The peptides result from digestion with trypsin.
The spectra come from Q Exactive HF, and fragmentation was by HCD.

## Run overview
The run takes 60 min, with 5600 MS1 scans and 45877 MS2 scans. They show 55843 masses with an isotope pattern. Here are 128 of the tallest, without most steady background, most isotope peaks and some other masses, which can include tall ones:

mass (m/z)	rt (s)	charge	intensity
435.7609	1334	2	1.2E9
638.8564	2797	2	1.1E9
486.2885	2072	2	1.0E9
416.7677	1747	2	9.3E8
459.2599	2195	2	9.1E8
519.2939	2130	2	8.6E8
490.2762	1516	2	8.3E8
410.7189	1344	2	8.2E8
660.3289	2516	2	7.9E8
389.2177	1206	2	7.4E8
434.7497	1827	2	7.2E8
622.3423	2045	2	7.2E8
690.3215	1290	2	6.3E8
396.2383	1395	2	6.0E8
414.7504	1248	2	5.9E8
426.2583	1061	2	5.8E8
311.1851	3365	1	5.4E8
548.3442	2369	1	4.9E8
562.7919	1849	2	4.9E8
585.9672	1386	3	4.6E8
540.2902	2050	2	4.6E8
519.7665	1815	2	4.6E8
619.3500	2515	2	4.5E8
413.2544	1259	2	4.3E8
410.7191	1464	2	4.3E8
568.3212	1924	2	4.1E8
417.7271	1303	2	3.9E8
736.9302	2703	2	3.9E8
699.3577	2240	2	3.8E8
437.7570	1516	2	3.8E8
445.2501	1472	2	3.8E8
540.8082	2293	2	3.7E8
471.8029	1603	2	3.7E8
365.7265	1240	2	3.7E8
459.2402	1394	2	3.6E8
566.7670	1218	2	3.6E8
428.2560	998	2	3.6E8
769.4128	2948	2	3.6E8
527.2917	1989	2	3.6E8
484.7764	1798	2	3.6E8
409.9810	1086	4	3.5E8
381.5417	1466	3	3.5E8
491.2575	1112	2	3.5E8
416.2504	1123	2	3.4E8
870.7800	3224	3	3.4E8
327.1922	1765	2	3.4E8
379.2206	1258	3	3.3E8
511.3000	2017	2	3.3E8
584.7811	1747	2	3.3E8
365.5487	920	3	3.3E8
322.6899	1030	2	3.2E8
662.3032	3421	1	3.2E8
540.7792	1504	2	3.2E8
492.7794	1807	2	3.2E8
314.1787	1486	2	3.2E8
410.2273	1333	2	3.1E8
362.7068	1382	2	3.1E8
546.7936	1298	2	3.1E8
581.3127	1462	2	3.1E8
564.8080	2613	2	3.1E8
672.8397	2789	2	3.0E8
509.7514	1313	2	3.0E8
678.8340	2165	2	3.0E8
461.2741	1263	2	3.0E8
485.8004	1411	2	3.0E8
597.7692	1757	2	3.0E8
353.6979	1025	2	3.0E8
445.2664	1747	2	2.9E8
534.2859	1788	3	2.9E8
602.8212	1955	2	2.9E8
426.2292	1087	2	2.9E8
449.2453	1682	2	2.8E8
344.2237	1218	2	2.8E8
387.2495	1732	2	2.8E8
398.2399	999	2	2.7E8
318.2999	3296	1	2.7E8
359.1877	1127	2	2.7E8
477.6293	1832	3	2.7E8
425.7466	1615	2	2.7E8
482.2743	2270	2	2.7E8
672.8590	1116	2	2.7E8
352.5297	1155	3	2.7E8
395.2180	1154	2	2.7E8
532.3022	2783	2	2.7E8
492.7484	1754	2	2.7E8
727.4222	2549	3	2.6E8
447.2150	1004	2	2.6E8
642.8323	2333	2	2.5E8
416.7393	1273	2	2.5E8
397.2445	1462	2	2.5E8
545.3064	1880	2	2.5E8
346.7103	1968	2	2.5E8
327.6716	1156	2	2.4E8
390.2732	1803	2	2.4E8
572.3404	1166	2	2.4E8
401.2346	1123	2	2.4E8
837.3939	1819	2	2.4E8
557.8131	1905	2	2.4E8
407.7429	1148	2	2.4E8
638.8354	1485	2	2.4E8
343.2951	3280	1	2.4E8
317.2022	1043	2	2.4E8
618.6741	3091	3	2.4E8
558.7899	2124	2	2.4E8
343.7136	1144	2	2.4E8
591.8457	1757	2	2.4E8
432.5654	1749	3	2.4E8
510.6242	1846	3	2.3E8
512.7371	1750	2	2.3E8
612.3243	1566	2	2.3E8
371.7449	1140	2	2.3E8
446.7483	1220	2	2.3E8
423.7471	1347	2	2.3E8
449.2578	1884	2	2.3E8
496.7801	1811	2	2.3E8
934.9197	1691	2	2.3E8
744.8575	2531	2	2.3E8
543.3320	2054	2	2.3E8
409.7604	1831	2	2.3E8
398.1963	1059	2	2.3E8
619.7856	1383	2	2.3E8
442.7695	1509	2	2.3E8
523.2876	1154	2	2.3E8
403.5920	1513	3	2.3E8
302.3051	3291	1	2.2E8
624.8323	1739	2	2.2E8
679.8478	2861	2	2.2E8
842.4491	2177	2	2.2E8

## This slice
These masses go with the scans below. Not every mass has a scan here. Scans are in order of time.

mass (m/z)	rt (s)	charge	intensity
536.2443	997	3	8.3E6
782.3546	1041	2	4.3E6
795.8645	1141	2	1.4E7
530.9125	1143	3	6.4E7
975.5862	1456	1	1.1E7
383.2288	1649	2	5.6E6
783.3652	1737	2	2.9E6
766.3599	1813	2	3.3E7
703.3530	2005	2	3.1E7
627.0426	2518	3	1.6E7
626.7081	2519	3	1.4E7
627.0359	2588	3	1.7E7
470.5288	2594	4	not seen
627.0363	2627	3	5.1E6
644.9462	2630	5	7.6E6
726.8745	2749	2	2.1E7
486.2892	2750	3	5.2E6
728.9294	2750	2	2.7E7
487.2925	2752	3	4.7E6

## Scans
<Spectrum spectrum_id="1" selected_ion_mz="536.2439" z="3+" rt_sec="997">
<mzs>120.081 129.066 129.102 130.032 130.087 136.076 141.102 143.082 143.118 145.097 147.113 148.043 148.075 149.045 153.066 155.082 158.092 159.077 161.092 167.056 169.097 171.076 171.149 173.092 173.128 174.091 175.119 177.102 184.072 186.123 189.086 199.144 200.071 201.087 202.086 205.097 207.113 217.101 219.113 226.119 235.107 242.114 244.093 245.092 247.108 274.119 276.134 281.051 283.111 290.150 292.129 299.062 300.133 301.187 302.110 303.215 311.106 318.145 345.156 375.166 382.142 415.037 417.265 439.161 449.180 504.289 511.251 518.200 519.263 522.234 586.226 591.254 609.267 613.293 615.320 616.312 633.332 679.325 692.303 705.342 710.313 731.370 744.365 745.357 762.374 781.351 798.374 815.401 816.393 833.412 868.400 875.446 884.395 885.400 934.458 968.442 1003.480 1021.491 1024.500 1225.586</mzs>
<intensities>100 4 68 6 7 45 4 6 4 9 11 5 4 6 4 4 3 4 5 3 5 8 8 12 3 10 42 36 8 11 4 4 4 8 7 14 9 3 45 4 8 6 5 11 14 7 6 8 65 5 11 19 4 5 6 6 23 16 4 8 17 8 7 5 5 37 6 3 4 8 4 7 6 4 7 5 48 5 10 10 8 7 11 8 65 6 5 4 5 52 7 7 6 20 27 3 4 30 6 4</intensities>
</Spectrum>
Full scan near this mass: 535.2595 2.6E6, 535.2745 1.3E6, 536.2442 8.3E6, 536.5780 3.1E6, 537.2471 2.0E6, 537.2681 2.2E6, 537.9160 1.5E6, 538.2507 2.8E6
Putative IDs:
1. M(ox)YAGFSTAEESNKR: confident, 99%
Fragment annotation: 120.08 = imm(F); 129.07 = internal-AG; 136.08 = imm(Y); 145.10 = internal-TA-CO; 155.08 = internal-TA-H2O; 158.09 = y1-NH3+; 161.09 = internal-ST-CO; 171.08 = internal-ST-H2O; 173.09 = internal-TA; 175.12 = y1+; 177.10 = internal-GF-CO; 189.09 = internal-ST; 201.09 = internal-AE; 205.10 = internal-GF; 207.11 = internal-YA-CO; 235.11 = internal-YA; 247.11 = b2-CH4SO+; 276.13 = internal-AGF; 283.11 = a2+; 292.13 = internal-YAG; 303.22 = y2+; 311.11 = b2+; 318.15 = b3-CH4SO+; 375.17 = b4-CH4SO+; 382.14 = b3+; 439.16 = b4+; 504.29 = y4+; 511.25 = y9++; 522.23 = b5-CH4SO+; 609.27 = b6-CH4SO+; 613.29 = y11++; 615.32 = y5-H2O+; 633.33 = y5+; 710.31 = b7-CH4SO+; 744.37 = y6-H2O+; 762.37 = y6+; 781.35 = b8-CH4SO+; 815.40 = y7-H2O+; 816.39 = y7-NH3+; 833.41 = y7+; 934.46 = y8+; 1003.48 = y9-H2O+; 1021.49 = y9+; 1225.59 = y11+

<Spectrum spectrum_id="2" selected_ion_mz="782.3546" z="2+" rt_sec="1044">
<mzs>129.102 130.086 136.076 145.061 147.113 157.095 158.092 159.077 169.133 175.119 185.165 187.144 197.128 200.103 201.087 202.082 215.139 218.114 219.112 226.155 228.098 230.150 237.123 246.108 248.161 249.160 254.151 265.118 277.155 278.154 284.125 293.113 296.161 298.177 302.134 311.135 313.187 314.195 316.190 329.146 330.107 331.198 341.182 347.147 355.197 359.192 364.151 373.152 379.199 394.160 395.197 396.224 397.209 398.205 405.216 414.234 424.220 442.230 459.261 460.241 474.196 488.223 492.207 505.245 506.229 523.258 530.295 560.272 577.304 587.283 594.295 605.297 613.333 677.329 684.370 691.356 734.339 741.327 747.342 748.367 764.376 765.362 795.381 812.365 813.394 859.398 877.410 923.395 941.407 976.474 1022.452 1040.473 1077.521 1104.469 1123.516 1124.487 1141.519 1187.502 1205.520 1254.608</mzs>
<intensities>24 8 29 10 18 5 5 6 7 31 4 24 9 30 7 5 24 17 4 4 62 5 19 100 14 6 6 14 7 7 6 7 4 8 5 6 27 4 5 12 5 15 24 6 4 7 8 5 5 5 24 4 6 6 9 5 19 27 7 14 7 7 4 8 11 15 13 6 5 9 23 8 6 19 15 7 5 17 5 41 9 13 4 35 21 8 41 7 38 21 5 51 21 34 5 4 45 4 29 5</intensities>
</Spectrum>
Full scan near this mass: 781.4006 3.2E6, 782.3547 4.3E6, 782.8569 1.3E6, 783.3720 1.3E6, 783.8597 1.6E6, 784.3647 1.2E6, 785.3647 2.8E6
Putative IDs:
1. SGTLTYEAM(ox)AQM(ox)TK: confident, 99%
Fragment annotation: 129.10 = y1-H2O+; 130.09 = y1-NH3+; 136.08 = imm(Y); 145.06 = b2+; 147.11 = y1+; 159.08 = internal-GT; 187.14 = internal-TL-CO; 197.13 = internal-TL-H2O; 200.10 = internal-AQ; 201.09 = internal-EA; 215.14 = internal-TL; 218.11 = a3+; 228.10 = b3-H2O+; 230.15 = y2-H2O+; 237.12 = internal-TY-CO; 246.11 = b3+; 248.16 = y2+; 265.12 = internal-TY; 293.11 = internal-YE; 298.18 = internal-TLT-H2O; 316.19 = internal-TLT; 331.20 = a4+; 341.18 = b4-H2O+; 359.19 = b4+; 364.15 = internal-YEA; 394.16 = internal-TYE; 395.20 = y3+; 442.23 = b5-H2O+; 460.24 = b5+; 505.25 = y4-H2O+; 506.23 = y4-NH3+; 523.26 = y4+; 530.30 = y5-CH4SO+; 594.30 = y5+; 605.30 = b6-H2O+; 677.33 = y6-CH4SO+; 734.34 = b7-H2O+; 741.33 = y6+; 748.37 = y7-CH4SO+; 812.37 = y7+; 877.41 = y8-CH4SO+; 923.40 = y8-H2O+; 941.41 = y8+; 1040.47 = y9-CH4SO+; 1104.47 = y9+; 1141.52 = y10-CH4SO+; 1187.50 = y10-H2O+; 1205.52 = y10+; 1254.61 = y11-CH4SO+

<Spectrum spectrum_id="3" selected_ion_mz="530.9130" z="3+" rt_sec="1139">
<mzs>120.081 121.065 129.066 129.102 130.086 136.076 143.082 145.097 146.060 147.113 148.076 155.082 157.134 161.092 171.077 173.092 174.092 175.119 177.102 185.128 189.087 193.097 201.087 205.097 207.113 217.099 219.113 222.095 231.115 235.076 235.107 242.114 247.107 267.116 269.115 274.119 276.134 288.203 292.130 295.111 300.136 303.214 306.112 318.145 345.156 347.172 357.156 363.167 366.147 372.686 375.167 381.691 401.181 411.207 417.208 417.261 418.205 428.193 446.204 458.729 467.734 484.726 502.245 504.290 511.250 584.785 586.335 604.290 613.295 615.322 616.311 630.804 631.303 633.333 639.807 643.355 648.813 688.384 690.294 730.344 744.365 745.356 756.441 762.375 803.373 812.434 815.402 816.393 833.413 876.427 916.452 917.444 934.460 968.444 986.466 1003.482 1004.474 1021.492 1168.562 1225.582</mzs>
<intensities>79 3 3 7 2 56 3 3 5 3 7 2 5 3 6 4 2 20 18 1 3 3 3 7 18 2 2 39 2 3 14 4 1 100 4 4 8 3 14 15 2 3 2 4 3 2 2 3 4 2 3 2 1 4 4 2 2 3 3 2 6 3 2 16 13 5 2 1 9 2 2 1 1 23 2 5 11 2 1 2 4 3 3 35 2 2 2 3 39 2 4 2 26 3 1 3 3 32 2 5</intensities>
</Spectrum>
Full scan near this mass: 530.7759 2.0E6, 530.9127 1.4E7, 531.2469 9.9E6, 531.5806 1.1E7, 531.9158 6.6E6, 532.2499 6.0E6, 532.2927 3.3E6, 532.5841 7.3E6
Compared with scan 1, the neutral mass is about 15.99 Da lighter. Recurring here: that scan's y5+, y6+, y7+, y8+, y9+, y9++, y11+ and y11++. Shifted by that mass: that scan's b2+ to 295.11, b3+ to 366.15.
Putative IDs:
1. MYAGFSTAEESNKR: confident, 99%
Fragment annotation: 120.08 = imm(F); 129.07 = internal-AG; 136.08 = imm(Y); 145.10 = internal-TA-CO; 155.08 = internal-TA-H2O; 161.09 = internal-ST-CO; 171.08 = internal-ST-H2O; 173.09 = internal-TA; 175.12 = y1+; 177.10 = internal-GF-CO; 189.09 = internal-ST; 201.09 = internal-AE; 205.10 = internal-GF; 207.11 = internal-YA-CO; 235.11 = internal-YA; 267.12 = a2+; 276.13 = internal-AGF; 292.13 = internal-YAG; 295.11 = b2+; 303.21 = y2+; 363.17 = internal-AGFS; 366.15 = b3+; 372.69 = y6-H2O++; 381.69 = y6++; 417.21 = y7++; 417.26 = y3+; 458.73 = y8-H2O++; 467.73 = y8++; 502.25 = y9-H2O++; 504.29 = y4+; 511.25 = y9++; 584.79 = y10++; 604.29 = y11-H2O++; 613.30 = y11++; 615.32 = y5-H2O+; 616.31 = y5-NH3+; 633.33 = y5+; 639.81 = y12-H2O++; 648.81 = y12++; 730.34 = y13++; 744.37 = y6-H2O+; 762.38 = y6+; 815.40 = y7-H2O+; 816.39 = y7-NH3+; 833.41 = y7+; 916.45 = y8-H2O+; 934.46 = y8+; 1003.48 = y9-H2O+; 1004.47 = y9-NH3+; 1021.49 = y9+; 1168.56 = y10+; 1225.58 = y11+

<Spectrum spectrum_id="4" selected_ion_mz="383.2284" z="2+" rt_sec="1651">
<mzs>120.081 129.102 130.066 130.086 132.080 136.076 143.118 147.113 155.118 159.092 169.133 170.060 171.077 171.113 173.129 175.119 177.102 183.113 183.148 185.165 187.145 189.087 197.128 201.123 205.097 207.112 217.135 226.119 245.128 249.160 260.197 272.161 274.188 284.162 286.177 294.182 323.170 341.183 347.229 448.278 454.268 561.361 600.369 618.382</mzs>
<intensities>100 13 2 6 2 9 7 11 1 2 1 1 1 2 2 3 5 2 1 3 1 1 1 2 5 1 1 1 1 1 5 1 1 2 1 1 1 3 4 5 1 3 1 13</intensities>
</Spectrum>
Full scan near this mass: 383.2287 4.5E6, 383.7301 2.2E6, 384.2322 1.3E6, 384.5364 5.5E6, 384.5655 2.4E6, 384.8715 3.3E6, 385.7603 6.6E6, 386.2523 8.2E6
Putative IDs:
1. FGLTSLK: confident, 99%
Fragment annotation: 120.08 = imm(F); 129.10 = y1-H2O+; 130.09 = y1-NH3+; 143.12 = internal-GL-CO; 147.11 = y1+; 171.08 = internal-TS-H2O; 171.11 = internal-GL; 173.13 = internal-SL-CO; 177.10 = a2+; 183.11 = internal-SL-H2O; 189.09 = internal-TS; 201.12 = internal-SL; 205.10 = b2+; 260.20 = y2+; 272.16 = internal-GLT; 347.23 = y3+; 448.28 = y4+; 561.36 = y5+; 600.37 = y6-H2O+; 618.38 = y6+

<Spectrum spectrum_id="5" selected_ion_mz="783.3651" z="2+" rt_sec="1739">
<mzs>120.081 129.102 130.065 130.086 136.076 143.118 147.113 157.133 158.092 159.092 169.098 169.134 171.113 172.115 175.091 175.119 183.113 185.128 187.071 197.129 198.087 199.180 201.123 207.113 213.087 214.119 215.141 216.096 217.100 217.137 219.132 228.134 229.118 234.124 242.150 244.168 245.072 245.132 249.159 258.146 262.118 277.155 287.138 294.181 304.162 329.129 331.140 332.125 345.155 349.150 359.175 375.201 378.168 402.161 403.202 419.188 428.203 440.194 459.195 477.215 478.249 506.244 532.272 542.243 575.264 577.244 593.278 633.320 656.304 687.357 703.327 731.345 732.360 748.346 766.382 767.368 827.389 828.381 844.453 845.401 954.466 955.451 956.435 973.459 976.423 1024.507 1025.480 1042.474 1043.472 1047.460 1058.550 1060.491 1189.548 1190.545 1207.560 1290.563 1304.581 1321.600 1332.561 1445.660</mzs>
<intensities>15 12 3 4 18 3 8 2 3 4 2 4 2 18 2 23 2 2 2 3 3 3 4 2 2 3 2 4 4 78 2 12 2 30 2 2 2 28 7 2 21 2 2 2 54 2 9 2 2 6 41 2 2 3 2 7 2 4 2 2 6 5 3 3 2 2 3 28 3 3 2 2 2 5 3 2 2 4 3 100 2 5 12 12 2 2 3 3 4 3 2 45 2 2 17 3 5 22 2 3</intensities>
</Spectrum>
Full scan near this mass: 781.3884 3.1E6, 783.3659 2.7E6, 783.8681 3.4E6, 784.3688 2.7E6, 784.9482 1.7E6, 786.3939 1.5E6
Putative IDs:
1. MINFSQPDTIDER: confident, 99%
Fragment annotation: 120.08 = imm(F); 158.09 = y1-NH3+; 175.12 = y1+; 197.13 = internal-TI-H2O; 198.09 = internal-SQ-H2O; 201.12 = internal-ID-CO; 213.09 = internal-PD; 215.14 = internal-TI; 216.10 = internal-SQ; 217.14 = a2+; 228.13 = internal-IN; 229.12 = internal-ID; 234.12 = internal-NF-CO; 245.13 = b2+; 262.12 = internal-NF; 287.14 = y2-NH3+; 304.16 = y2+; 331.14 = internal-NFS-H2O; 349.15 = internal-NFS; 359.18 = b3+; 375.20 = internal-INF; 402.16 = y3-NH3+; 419.19 = y3+; 478.25 = a4+; 506.24 = b4+; 532.27 = y4+; 542.24 = internal-PDTID; 575.26 = b5-H2O+; 593.28 = b5+; 633.32 = y5+; 703.33 = b6-H2O+; 748.35 = y6+; 827.39 = y7-H2O+; 828.38 = y7-NH3+; 845.40 = y7+; 955.45 = y8-H2O+; 956.44 = y8-NH3+; 973.46 = y8+; 1042.47 = y9-H2O+; 1043.47 = y9-NH3+; 1060.49 = y9+; 1189.55 = y10-H2O+; 1190.55 = y10-H2O+ iso1; 1207.56 = y10+; 1304.58 = y11-NH3+; 1321.60 = y11+

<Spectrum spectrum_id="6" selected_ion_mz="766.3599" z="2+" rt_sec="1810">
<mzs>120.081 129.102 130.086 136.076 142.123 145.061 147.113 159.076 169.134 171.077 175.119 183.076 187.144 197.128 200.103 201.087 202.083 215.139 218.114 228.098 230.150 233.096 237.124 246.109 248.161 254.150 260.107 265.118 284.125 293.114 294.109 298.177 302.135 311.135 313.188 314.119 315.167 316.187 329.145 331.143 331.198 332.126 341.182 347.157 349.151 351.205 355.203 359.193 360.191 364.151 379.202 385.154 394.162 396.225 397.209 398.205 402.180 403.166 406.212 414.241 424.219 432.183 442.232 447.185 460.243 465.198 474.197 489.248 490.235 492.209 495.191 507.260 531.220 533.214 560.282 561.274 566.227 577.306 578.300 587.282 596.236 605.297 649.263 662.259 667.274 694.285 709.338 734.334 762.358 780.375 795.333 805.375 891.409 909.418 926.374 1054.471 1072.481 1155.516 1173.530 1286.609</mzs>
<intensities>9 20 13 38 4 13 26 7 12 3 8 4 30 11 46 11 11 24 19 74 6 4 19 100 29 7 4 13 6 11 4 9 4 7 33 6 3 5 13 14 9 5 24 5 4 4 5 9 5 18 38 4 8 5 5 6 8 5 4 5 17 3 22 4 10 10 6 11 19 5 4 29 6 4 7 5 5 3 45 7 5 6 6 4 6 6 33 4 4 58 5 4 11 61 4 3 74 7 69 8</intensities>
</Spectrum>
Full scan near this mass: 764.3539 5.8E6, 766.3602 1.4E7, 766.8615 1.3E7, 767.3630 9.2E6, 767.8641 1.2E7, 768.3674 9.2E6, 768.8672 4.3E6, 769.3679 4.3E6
Relative to scan 2, the neutral mass is about 31.99 Da lighter. The peaks in common include that scan's b2+, b3+, b4+, b5+, y1+ and y2+. Shifted by that mass: that scan's y6+ to 709.34, y7+ to 780.38, y8+ to 909.42, y9+ to 1072.48, y10+ to 1173.53.
Putative IDs:
1. SGTLTYEAMAQMTK: confident, 99%
Fragment annotation: 129.10 = y1-H2O+; 130.09 = y1-NH3+; 136.08 = imm(Y); 145.06 = b2+; 147.11 = y1+; 159.08 = internal-GT; 183.08 = internal-EA-H2O; 187.14 = internal-TL-CO; 197.13 = internal-TL-H2O; 200.10 = internal-AQ; 201.09 = internal-EA; 215.14 = internal-TL; 218.11 = a3+; 228.10 = b3-H2O+; 230.15 = y2-H2O+; 233.10 = internal-MT; 237.12 = internal-TY-CO; 246.11 = b3+; 248.16 = y2+; 260.11 = internal-QM; 265.12 = internal-TY; 293.11 = internal-YE; 298.18 = internal-TLT-H2O; 314.12 = internal-EAM-H2O; 316.19 = internal-TLT; 331.14 = internal-MAQ; 331.20 = a4+; 332.13 = internal-EAM; 341.18 = b4-H2O+; 359.19 = b4+; 364.15 = internal-YEA; 379.20 = y3+; 394.16 = internal-TYE; 402.18 = internal-AMAQ; 403.17 = internal-EAMA; 442.23 = b5-H2O+; 460.24 = b5+; 465.20 = internal-TYEA; 489.25 = y4-H2O+; 490.24 = y4-NH3+; 495.19 = internal-YEAM; 507.26 = y4+; 560.28 = y5-H2O+; 561.27 = y5-NH3+; 578.30 = y5+; 605.30 = b6-H2O+; 709.34 = y6+; 734.33 = b7-H2O+; 762.36 = y7-H2O+; 780.38 = y7+; 805.38 = b8-H2O+; 891.41 = y8-H2O+; 909.42 = y8+; 1054.47 = y9-H2O+; 1072.48 = y9+; 1155.52 = y10-H2O+; 1173.53 = y10+; 1286.61 = y11+

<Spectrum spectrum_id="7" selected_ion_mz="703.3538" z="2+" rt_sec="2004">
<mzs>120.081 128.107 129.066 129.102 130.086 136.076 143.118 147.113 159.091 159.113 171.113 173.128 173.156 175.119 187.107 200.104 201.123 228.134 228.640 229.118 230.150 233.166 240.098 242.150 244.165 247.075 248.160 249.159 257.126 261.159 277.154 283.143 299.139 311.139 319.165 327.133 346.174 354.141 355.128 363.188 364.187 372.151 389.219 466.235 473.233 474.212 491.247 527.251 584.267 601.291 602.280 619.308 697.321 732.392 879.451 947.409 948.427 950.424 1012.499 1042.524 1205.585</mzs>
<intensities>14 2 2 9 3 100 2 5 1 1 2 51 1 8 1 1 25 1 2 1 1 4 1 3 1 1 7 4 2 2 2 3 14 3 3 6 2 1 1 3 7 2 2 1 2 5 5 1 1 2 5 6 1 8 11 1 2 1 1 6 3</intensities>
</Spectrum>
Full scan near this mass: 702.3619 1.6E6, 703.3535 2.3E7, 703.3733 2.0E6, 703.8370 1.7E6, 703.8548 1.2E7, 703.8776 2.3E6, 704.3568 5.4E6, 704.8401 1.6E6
Putative IDs:
1. SLYYFIQQDTK: confident, 99%
Fragment annotation: 120.08 = imm(F); 129.10 = y1-H2O+; 130.09 = y1-NH3+; 136.08 = imm(Y); 147.11 = y1+; 173.13 = a2+; 201.12 = b2+; 230.15 = y2-H2O+; 233.17 = internal-FI-CO; 242.15 = internal-IQ; 248.16 = y2+; 249.16 = internal-LY-CO; 257.13 = internal-QQ; 261.16 = internal-FI; 277.15 = internal-LY; 283.14 = internal-YF-CO; 299.14 = internal-YY-CO; 311.14 = internal-YF; 327.13 = internal-YY; 346.17 = b3-H2O+; 363.19 = y3+; 364.19 = b3+; 372.15 = internal-QQD; 389.22 = internal-FIQ; 473.23 = y4-H2O+; 491.25 = y4+; 527.25 = b4+; 601.29 = y5-H2O+; 602.28 = y5-NH3+; 619.31 = y5+; 732.39 = y6+; 879.45 = y7+; 1042.52 = y8+; 1205.59 = y9+

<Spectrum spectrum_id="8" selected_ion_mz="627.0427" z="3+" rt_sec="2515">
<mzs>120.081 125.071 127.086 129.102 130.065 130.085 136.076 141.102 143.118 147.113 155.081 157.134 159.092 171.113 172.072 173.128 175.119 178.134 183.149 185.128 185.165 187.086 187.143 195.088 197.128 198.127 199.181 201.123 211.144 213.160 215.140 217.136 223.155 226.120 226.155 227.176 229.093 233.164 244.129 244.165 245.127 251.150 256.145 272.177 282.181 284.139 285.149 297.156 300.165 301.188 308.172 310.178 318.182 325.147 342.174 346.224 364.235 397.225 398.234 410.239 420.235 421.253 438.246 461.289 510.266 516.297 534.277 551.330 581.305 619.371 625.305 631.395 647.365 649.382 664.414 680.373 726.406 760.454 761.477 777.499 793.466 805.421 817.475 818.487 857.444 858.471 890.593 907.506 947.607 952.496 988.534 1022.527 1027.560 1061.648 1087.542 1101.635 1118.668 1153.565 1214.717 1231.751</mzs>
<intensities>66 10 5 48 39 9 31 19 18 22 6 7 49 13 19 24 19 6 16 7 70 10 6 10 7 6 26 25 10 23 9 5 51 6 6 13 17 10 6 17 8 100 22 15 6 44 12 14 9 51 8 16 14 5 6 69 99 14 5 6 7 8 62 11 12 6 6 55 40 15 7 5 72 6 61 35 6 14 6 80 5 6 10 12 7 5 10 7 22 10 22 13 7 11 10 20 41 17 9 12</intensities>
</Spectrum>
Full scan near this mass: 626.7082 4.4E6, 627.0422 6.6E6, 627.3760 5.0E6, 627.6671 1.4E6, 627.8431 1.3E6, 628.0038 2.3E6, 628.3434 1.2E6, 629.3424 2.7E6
Putative IDs:
1. HLIPWIGNGLLILHGPK as its M+1 isotope: confident, 99%
Fragment annotation: 127.09 = internal-GP-CO; 129.10 = y1-H2O+; 130.09 = y1-NH3+; 143.12 = internal-IG-CO; 147.11 = y1+; 155.08 = internal-GP; 159.09 = imm(W); 171.11 = internal-IG; 172.07 = internal-GN; 183.15 = internal-IP-CO; 195.09 = internal-HG; 199.18 = internal-LI-CO; 211.14 = internal-IP; 223.16 = a2+; 226.16 = y2-H2O+; 227.18 = internal-LI; 229.09 = internal-GNG; 244.17 = y2+; 251.15 = b2+; 256.15 = internal-PW-CO; 284.14 = internal-PW; 301.19 = y3+; 308.17 = internal-LHG; 346.22 = b3-H2O+; 364.24 = b3+; 397.23 = internal-IPW; 420.24 = y4-H2O+; 421.25 = internal-ILHG; 438.25 = y4+; 461.29 = b4+; 551.33 = y5+; 619.37 = a5+; 625.31 = internal-PWIGNG; 647.37 = b5+; 664.41 = y6+; 760.45 = b6+; 777.50 = y7+; 817.48 = b7+; 890.59 = y8+; 947.61 = y9+; 988.53 = b9+; 1061.65 = y10+; 1101.64 = b10+; 1118.67 = y11+; 1214.72 = b11+; 1231.75 = y12+

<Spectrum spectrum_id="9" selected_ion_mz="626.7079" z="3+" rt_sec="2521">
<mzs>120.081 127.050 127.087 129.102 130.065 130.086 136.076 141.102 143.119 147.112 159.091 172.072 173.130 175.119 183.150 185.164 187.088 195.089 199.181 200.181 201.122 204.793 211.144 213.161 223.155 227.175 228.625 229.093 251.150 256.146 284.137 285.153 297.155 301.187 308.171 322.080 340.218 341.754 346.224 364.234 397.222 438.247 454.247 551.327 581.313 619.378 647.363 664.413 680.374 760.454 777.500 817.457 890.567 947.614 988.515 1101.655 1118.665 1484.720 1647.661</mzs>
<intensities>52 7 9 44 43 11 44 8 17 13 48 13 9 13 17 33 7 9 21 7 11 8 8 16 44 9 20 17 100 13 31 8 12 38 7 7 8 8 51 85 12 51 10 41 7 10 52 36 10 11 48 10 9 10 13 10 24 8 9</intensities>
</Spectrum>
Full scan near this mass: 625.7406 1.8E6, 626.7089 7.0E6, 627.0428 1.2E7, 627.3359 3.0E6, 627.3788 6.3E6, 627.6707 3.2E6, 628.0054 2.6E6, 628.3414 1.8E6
Putative IDs:
1. HLIPWIGNGLLILHGPK: confident, 99%
Fragment annotation: 129.10 = y1-H2O+; 130.09 = y1-NH3+; 147.11 = y1+; 159.09 = imm(W); 172.07 = internal-GN; 183.15 = internal-IP-CO; 195.09 = internal-HG; 199.18 = internal-LI-CO; 211.14 = internal-IP; 223.16 = a2+; 227.18 = internal-LI; 229.09 = internal-GNG; 251.15 = b2+; 256.15 = internal-PW-CO; 284.14 = internal-PW; 285.15 = internal-IGN; 301.19 = y3+; 308.17 = internal-LHG; 346.22 = b3-H2O+; 364.23 = b3+; 397.22 = internal-IPW; 438.25 = y4+; 454.25 = internal-PWIG; 551.33 = y5+; 647.36 = b5+; 664.41 = y6+; 760.45 = b6+; 777.50 = y7+; 817.46 = b7+; 890.57 = y8+; 947.61 = y9+; 1101.66 = y11-NH3+; 1118.67 = y11+

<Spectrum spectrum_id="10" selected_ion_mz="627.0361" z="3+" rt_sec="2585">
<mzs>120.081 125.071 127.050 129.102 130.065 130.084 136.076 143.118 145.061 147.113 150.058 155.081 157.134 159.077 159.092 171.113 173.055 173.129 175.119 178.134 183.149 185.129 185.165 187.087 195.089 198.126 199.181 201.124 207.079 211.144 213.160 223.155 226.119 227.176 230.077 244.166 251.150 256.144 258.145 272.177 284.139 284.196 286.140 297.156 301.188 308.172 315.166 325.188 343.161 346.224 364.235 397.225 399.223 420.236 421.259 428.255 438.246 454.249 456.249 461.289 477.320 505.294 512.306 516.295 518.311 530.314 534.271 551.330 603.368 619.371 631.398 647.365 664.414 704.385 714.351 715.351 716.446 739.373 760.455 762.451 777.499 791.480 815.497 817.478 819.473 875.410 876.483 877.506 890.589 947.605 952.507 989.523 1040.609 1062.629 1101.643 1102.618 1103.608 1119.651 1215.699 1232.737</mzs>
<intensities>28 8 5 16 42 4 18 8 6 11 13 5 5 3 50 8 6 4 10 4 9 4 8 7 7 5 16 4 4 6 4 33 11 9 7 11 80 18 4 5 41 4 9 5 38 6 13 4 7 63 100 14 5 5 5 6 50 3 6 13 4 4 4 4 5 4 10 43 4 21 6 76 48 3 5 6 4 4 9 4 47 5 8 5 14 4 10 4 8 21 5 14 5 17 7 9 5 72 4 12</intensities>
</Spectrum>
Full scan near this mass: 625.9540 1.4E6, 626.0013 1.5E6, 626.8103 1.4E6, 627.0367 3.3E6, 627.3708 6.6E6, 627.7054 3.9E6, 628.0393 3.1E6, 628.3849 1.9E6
Against scan 9, this peptide measures about 0.98 Da heavier. The peaks in common include scan 9's b6+, y1+, y3+, y4+, y5+, y6+, y7+ and y9+. Shifted by that mass: scan 9's y11+ to 1119.65.
Putative IDs:
1. HLIPWIGN(deam)GLLILHGPK: confident, 99%
Fragment annotation: 129.10 = y1-H2O+; 130.08 = y1-NH3+; 143.12 = internal-IG-CO; 145.06 = internal-GN(deam)-CO; 147.11 = y1+; 155.08 = internal-GP; 159.09 = imm(W); 171.11 = internal-IG; 173.06 = internal-GN(deam); 183.15 = internal-IP-CO; 195.09 = internal-HG; 199.18 = internal-LI-CO; 211.14 = internal-IP; 223.16 = a2+; 227.18 = internal-LI; 230.08 = internal-GN(deam)G; 244.17 = y2+; 251.15 = b2+; 256.14 = internal-PW-CO; 284.14 = internal-PW; 284.20 = internal-GLL; 286.14 = internal-IGN(deam); 301.19 = y3+; 308.17 = internal-LHG; 343.16 = internal-IGN(deam)G; 346.22 = b3-H2O+; 364.24 = b3+; 397.23 = internal-IPW; 399.22 = internal-N(deam)GLL; 420.24 = y4-H2O+; 421.26 = internal-ILHG; 438.25 = y4+; 454.25 = internal-PWIG; 461.29 = b4+; 477.32 = internal-LILH; 551.33 = y5+; 619.37 = a5+; 647.37 = b5+; 664.41 = y6+; 760.46 = b6+; 777.50 = y7+; 817.48 = b7+; 890.59 = y8+; 947.61 = y9+; 989.52 = b9+; 1062.63 = y10+; 1119.65 = y11+; 1215.70 = b11+; 1232.74 = y12+

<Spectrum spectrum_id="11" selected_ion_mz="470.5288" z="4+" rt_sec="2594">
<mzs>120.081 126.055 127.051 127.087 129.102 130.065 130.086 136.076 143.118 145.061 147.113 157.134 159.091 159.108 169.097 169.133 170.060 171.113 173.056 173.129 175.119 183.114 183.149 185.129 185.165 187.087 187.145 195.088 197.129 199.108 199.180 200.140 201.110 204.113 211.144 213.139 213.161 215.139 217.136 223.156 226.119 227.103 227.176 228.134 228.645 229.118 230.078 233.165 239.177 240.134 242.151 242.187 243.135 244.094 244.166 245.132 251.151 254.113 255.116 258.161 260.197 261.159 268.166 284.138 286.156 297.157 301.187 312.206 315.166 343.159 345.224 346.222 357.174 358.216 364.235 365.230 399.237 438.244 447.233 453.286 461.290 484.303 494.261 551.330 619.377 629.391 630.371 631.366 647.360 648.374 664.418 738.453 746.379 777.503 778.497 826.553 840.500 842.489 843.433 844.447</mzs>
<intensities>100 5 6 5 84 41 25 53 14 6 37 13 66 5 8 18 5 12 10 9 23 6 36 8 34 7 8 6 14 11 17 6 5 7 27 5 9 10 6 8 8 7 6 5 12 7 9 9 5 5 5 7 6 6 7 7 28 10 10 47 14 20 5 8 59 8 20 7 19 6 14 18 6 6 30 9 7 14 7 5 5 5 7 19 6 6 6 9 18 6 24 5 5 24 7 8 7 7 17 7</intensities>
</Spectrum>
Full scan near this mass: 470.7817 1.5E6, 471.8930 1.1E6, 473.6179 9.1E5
Same neutral mass as scan 10, at another charge and at about the same time. Shared peaks include that scan's b5+, y1+, y2+, y3+, y4+, y5+, y6+ and y7+.
Putative IDs:
1. HLIPWIGN(deam)GLLILHGPK: fairly confident, 90%
Fragment annotation: 129.10 = y1-H2O+; 130.09 = y1-NH3+; 147.11 = y1+; 159.09 = imm(W); 223.16 = a2+; 230.08 = internal-GN(deam)G; 244.17 = y2+; 251.15 = b2+; 301.19 = y3+; 343.16 = internal-IGN(deam)G; 346.22 = b3-H2O+; 364.24 = b3+; 438.24 = y4+; 461.29 = b4+; 551.33 = y5+; 619.38 = a5+; 647.36 = b5+; 664.42 = y6+; 777.50 = y7+

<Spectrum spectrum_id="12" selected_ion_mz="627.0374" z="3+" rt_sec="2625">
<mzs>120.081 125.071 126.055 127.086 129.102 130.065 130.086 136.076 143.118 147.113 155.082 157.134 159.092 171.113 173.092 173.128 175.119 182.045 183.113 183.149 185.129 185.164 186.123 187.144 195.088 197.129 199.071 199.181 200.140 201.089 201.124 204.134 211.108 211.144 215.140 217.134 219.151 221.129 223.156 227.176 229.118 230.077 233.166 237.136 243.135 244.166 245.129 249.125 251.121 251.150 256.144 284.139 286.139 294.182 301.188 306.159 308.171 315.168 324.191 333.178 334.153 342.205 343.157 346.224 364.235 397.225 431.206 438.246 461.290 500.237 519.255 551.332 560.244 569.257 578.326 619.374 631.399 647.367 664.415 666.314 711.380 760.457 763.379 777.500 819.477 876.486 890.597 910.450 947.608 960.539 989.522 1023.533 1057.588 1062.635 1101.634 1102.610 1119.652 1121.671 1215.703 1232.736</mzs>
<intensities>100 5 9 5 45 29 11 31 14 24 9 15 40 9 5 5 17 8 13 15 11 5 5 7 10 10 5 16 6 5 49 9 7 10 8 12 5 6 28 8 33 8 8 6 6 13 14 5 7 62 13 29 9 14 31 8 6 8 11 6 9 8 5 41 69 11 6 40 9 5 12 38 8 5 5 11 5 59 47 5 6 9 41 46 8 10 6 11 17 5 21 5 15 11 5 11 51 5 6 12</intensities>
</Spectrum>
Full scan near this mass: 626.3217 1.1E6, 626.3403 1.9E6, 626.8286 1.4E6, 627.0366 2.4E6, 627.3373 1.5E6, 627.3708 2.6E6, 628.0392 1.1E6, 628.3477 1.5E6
The same precursor as scan 10. Recurring here: that scan's y4+, y5+, y6+, y7+, y9+, y10+, y11+ and y12+.
Putative IDs:
1. HLIPWIGN(deam)GLLILHGPK: confident, 99%
Fragment annotation: 127.09 = internal-GP-CO; 129.10 = y1-H2O+; 130.09 = y1-NH3+; 143.12 = internal-IG-CO; 147.11 = y1+; 155.08 = internal-GP; 159.09 = imm(W); 171.11 = internal-IG; 183.15 = internal-IP-CO; 195.09 = internal-HG; 199.18 = internal-LI-CO; 211.14 = internal-IP; 223.16 = a2+; 227.18 = internal-LI; 230.08 = internal-GN(deam)G; 244.17 = y2+; 251.15 = b2+; 256.14 = internal-PW-CO; 284.14 = internal-PW; 286.14 = internal-IGN(deam); 301.19 = y3+; 308.17 = internal-LHG; 324.19 = b5++; 346.22 = b3-H2O+; 364.24 = b3+; 397.23 = internal-IPW; 438.25 = y4+; 461.29 = b4+; 551.33 = y5+; 619.37 = a5+; 647.37 = b5+; 664.42 = y6+; 760.46 = b6+; 777.50 = y7+; 947.61 = y9+; 989.52 = b9+; 1062.64 = y10+; 1102.61 = b10+; 1119.65 = y11+; 1215.70 = b11+; 1232.74 = y12+

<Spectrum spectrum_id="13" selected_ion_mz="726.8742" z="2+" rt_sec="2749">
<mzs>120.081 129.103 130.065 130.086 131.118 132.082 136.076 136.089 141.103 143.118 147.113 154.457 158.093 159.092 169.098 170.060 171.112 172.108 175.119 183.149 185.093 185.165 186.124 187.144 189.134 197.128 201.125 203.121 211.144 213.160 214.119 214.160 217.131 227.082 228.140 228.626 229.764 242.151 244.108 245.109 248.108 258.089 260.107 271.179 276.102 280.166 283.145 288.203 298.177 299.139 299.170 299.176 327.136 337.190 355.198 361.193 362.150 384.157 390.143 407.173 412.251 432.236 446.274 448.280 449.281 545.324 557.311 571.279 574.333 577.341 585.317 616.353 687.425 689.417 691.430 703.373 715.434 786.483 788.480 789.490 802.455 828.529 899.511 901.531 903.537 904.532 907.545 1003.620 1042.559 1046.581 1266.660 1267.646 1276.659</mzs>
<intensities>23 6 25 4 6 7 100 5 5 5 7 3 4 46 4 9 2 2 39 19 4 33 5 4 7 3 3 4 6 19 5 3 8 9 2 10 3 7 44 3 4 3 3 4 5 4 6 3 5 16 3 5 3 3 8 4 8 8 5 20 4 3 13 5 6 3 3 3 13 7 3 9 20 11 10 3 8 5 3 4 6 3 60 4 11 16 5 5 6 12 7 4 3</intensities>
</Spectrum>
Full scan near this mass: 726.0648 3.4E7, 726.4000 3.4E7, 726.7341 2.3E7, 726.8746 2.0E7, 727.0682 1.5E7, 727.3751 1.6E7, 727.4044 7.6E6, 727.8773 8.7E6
Putative IDs:
1. WGYFPSVALAWR: confident, 99%
Fragment annotation: 120.08 = imm(F); 136.08 = imm(Y); 143.12 = internal-VA-CO; 158.09 = y1-NH3+; 159.09 = imm(W); 171.11 = internal-VA; 175.12 = y1+; 185.09 = internal-PS; 244.11 = b2+; 245.11 = b2+ iso1; 355.20 = internal-PSVA; 361.19 = y2+; 407.17 = b3+; 432.24 = y3+; 545.32 = y4+; 616.35 = y5+; 715.43 = y6+; 802.46 = y7+; 899.51 = y8+; 1046.58 = y9+; 1266.66 = y11+

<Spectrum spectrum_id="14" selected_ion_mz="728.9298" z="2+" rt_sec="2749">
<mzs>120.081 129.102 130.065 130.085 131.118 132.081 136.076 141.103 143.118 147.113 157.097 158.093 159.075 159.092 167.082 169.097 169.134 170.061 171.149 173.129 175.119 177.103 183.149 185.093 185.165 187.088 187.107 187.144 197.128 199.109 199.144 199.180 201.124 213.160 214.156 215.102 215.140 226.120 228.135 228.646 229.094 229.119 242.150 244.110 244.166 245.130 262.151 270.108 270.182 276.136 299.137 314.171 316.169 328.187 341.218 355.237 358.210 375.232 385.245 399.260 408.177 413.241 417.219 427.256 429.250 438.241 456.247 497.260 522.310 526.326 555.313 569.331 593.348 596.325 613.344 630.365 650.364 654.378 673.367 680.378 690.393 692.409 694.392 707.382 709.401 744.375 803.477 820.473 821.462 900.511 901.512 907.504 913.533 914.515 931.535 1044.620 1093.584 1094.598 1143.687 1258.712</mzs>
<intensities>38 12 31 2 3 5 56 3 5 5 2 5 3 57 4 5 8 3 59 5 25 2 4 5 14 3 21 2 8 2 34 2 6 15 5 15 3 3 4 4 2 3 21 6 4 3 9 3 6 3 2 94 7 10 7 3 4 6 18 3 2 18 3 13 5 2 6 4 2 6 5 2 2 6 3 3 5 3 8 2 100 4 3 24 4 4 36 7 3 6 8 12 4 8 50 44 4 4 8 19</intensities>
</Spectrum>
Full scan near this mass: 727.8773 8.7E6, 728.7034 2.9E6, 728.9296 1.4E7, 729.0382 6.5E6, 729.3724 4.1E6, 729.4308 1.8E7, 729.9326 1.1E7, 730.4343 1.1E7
Putative IDs:
1. VVDVLQIPAFLSR: confident, 99%
Fragment annotation: 120.08 = imm(F); 141.10 = internal-PA-CO; 158.09 = y1-NH3+; 169.10 = internal-PA; 171.15 = a2+; 173.13 = internal-LS-CO; 175.12 = y1+; 185.17 = internal-VL-CO; 187.11 = internal-VD-CO; 199.14 = b2+; 201.12 = internal-LS; 213.16 = internal-VL; 214.16 = internal-LQ-CO; 215.10 = internal-VD; 242.15 = internal-LQ; 262.15 = y2+; 314.17 = b3+; 328.19 = internal-DVL; 341.22 = internal-VLQ; 358.21 = y3-NH3+; 375.23 = y3+; 385.25 = a4+; 413.24 = b4+; 427.26 = internal-VDVL; 429.25 = internal-IPAF; 456.25 = internal-DVLQ; 526.33 = b5+; 654.38 = b6+; 673.37 = y6-NH3+; 690.39 = y6+; 803.48 = y7+; 913.53 = y8-H2O+; 914.52 = y8-NH3+; 931.54 = y8+; 1044.62 = y9+; 1143.69 = y10+; 1258.71 = y11+

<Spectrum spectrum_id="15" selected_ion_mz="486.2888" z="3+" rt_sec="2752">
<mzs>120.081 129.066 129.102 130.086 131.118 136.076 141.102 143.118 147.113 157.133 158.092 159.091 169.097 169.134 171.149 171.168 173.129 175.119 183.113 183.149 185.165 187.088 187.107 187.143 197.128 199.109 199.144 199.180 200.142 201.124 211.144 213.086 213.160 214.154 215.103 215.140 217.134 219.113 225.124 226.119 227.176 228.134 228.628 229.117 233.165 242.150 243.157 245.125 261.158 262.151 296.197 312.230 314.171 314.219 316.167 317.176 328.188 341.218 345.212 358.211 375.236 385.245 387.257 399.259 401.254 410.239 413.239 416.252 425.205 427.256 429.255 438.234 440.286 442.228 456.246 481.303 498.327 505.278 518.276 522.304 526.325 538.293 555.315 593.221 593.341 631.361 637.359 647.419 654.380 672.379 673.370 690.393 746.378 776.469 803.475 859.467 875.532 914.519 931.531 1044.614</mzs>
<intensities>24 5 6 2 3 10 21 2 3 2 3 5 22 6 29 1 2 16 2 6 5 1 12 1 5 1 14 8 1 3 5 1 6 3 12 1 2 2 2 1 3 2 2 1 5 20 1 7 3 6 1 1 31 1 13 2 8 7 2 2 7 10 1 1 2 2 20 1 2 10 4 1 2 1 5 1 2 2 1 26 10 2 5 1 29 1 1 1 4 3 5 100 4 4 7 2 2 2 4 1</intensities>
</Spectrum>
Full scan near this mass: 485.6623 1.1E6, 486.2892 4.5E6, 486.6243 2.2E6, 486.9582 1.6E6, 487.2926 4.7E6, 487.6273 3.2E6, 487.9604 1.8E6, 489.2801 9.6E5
The same neutral mass as scan 14, at another charge and at about the same time. The peaks in common include scan 14's b6+, y1+, y2+, y3+, y6+, y7+, y8+ and y9+.
Putative IDs:
1. VVDVLQIPAFLSR: confident, 99%
Fragment annotation: 120.08 = imm(F); 141.10 = internal-PA-CO; 158.09 = y1-NH3+; 169.10 = internal-PA; 171.15 = a2+; 173.13 = internal-LS-CO; 175.12 = y1+; 183.11 = internal-LS-H2O; 183.15 = internal-IP-CO; 185.17 = internal-VL-CO; 187.11 = internal-VD-CO; 199.14 = b2+; 201.12 = internal-LS; 211.14 = internal-IP; 213.16 = internal-VL; 214.15 = internal-LQ-CO; 215.10 = internal-VD; 219.11 = internal-AF; 233.17 = internal-FL-CO; 242.15 = internal-LQ; 245.13 = y2-NH3+; 261.16 = internal-FL; 262.15 = y2+; 314.17 = b3+; 316.17 = internal-PAF; 328.19 = internal-DVL; 341.22 = internal-VLQ; 358.21 = y3-NH3+; 375.24 = y3+; 385.25 = a4+; 410.24 = internal-QIPA; 413.24 = b4+; 427.26 = internal-VDVL; 456.25 = internal-DVLQ; 498.33 = a5+; 505.28 = y4-NH3+; 522.30 = y4+; 526.33 = b5+; 593.34 = y5+; 637.36 = b6-NH3+; 654.38 = b6+; 672.38 = y6-H2O+; 673.37 = y6-NH3+; 690.39 = y6+; 803.48 = y7+; 931.53 = y8+; 1044.61 = y9+

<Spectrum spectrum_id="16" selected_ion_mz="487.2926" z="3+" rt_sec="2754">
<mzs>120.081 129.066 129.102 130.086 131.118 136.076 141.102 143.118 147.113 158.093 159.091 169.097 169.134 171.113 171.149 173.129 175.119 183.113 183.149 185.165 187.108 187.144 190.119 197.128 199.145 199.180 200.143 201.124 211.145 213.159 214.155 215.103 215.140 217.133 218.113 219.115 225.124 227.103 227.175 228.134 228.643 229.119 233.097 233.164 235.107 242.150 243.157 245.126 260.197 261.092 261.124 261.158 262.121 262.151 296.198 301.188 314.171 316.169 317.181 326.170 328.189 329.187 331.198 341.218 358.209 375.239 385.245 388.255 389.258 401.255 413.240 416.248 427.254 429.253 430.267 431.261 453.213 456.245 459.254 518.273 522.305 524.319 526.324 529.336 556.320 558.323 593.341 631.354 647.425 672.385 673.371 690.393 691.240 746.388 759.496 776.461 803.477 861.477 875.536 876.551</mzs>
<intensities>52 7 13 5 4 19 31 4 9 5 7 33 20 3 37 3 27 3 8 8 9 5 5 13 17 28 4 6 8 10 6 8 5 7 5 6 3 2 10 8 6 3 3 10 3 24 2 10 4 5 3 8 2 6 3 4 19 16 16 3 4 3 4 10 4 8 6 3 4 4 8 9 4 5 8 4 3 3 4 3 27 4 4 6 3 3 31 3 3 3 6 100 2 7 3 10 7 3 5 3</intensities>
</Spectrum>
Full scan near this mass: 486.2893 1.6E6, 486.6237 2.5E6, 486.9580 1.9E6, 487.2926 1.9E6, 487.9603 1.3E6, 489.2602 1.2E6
Putative IDs:
1. VVDVLQIPAFLSR as its M+3 isotope: confident, 99%
Fragment annotation: 120.08 = imm(F); 158.09 = y1-NH3+; 171.15 = a2+; 175.12 = y1+; 199.15 = b2+; 245.13 = y2-NH3+; 262.15 = y2+; 314.17 = b3+; 328.19 = internal-DVL; 341.22 = internal-VLQ; 358.21 = y3-NH3+; 375.24 = y3+; 385.25 = a4+; 413.24 = b4+; 427.25 = internal-VDVL; 429.25 = internal-IPAF; 456.25 = internal-DVLQ; 522.31 = y4+; 526.32 = b5+; 593.34 = y5+; 672.39 = y6-H2O+; 673.37 = y6-NH3+; 690.39 = y6+; 803.48 = y7+

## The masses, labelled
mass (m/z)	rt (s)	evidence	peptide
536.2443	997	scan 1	M(ox)YAGFSTAEESNKR
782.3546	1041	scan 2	SGTLTYEAM(ox)AQM(ox)TK
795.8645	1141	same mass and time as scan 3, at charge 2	MYAGFSTAEESNKR
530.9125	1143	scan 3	MYAGFSTAEESNKR
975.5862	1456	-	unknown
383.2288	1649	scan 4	FGLTSLK
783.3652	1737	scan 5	MINFSQPDTIDER
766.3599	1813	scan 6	SGTLTYEAMAQMTK
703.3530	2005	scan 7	SLYYFIQQDTK
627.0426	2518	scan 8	HLIPWIGNGLLILHGPK as its M+1 isotope
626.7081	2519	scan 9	HLIPWIGNGLLILHGPK
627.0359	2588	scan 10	HLIPWIGN(deam)GLLILHGPK
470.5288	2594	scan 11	HLIPWIGN(deam)GLLILHGPK
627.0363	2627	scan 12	HLIPWIGN(deam)GLLILHGPK
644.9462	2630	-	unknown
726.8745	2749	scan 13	WGYFPSVALAWR
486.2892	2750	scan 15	VVDVLQIPAFLSR
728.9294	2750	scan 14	VVDVLQIPAFLSR
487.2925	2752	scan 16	VVDVLQIPAFLSR as its M+3 isotope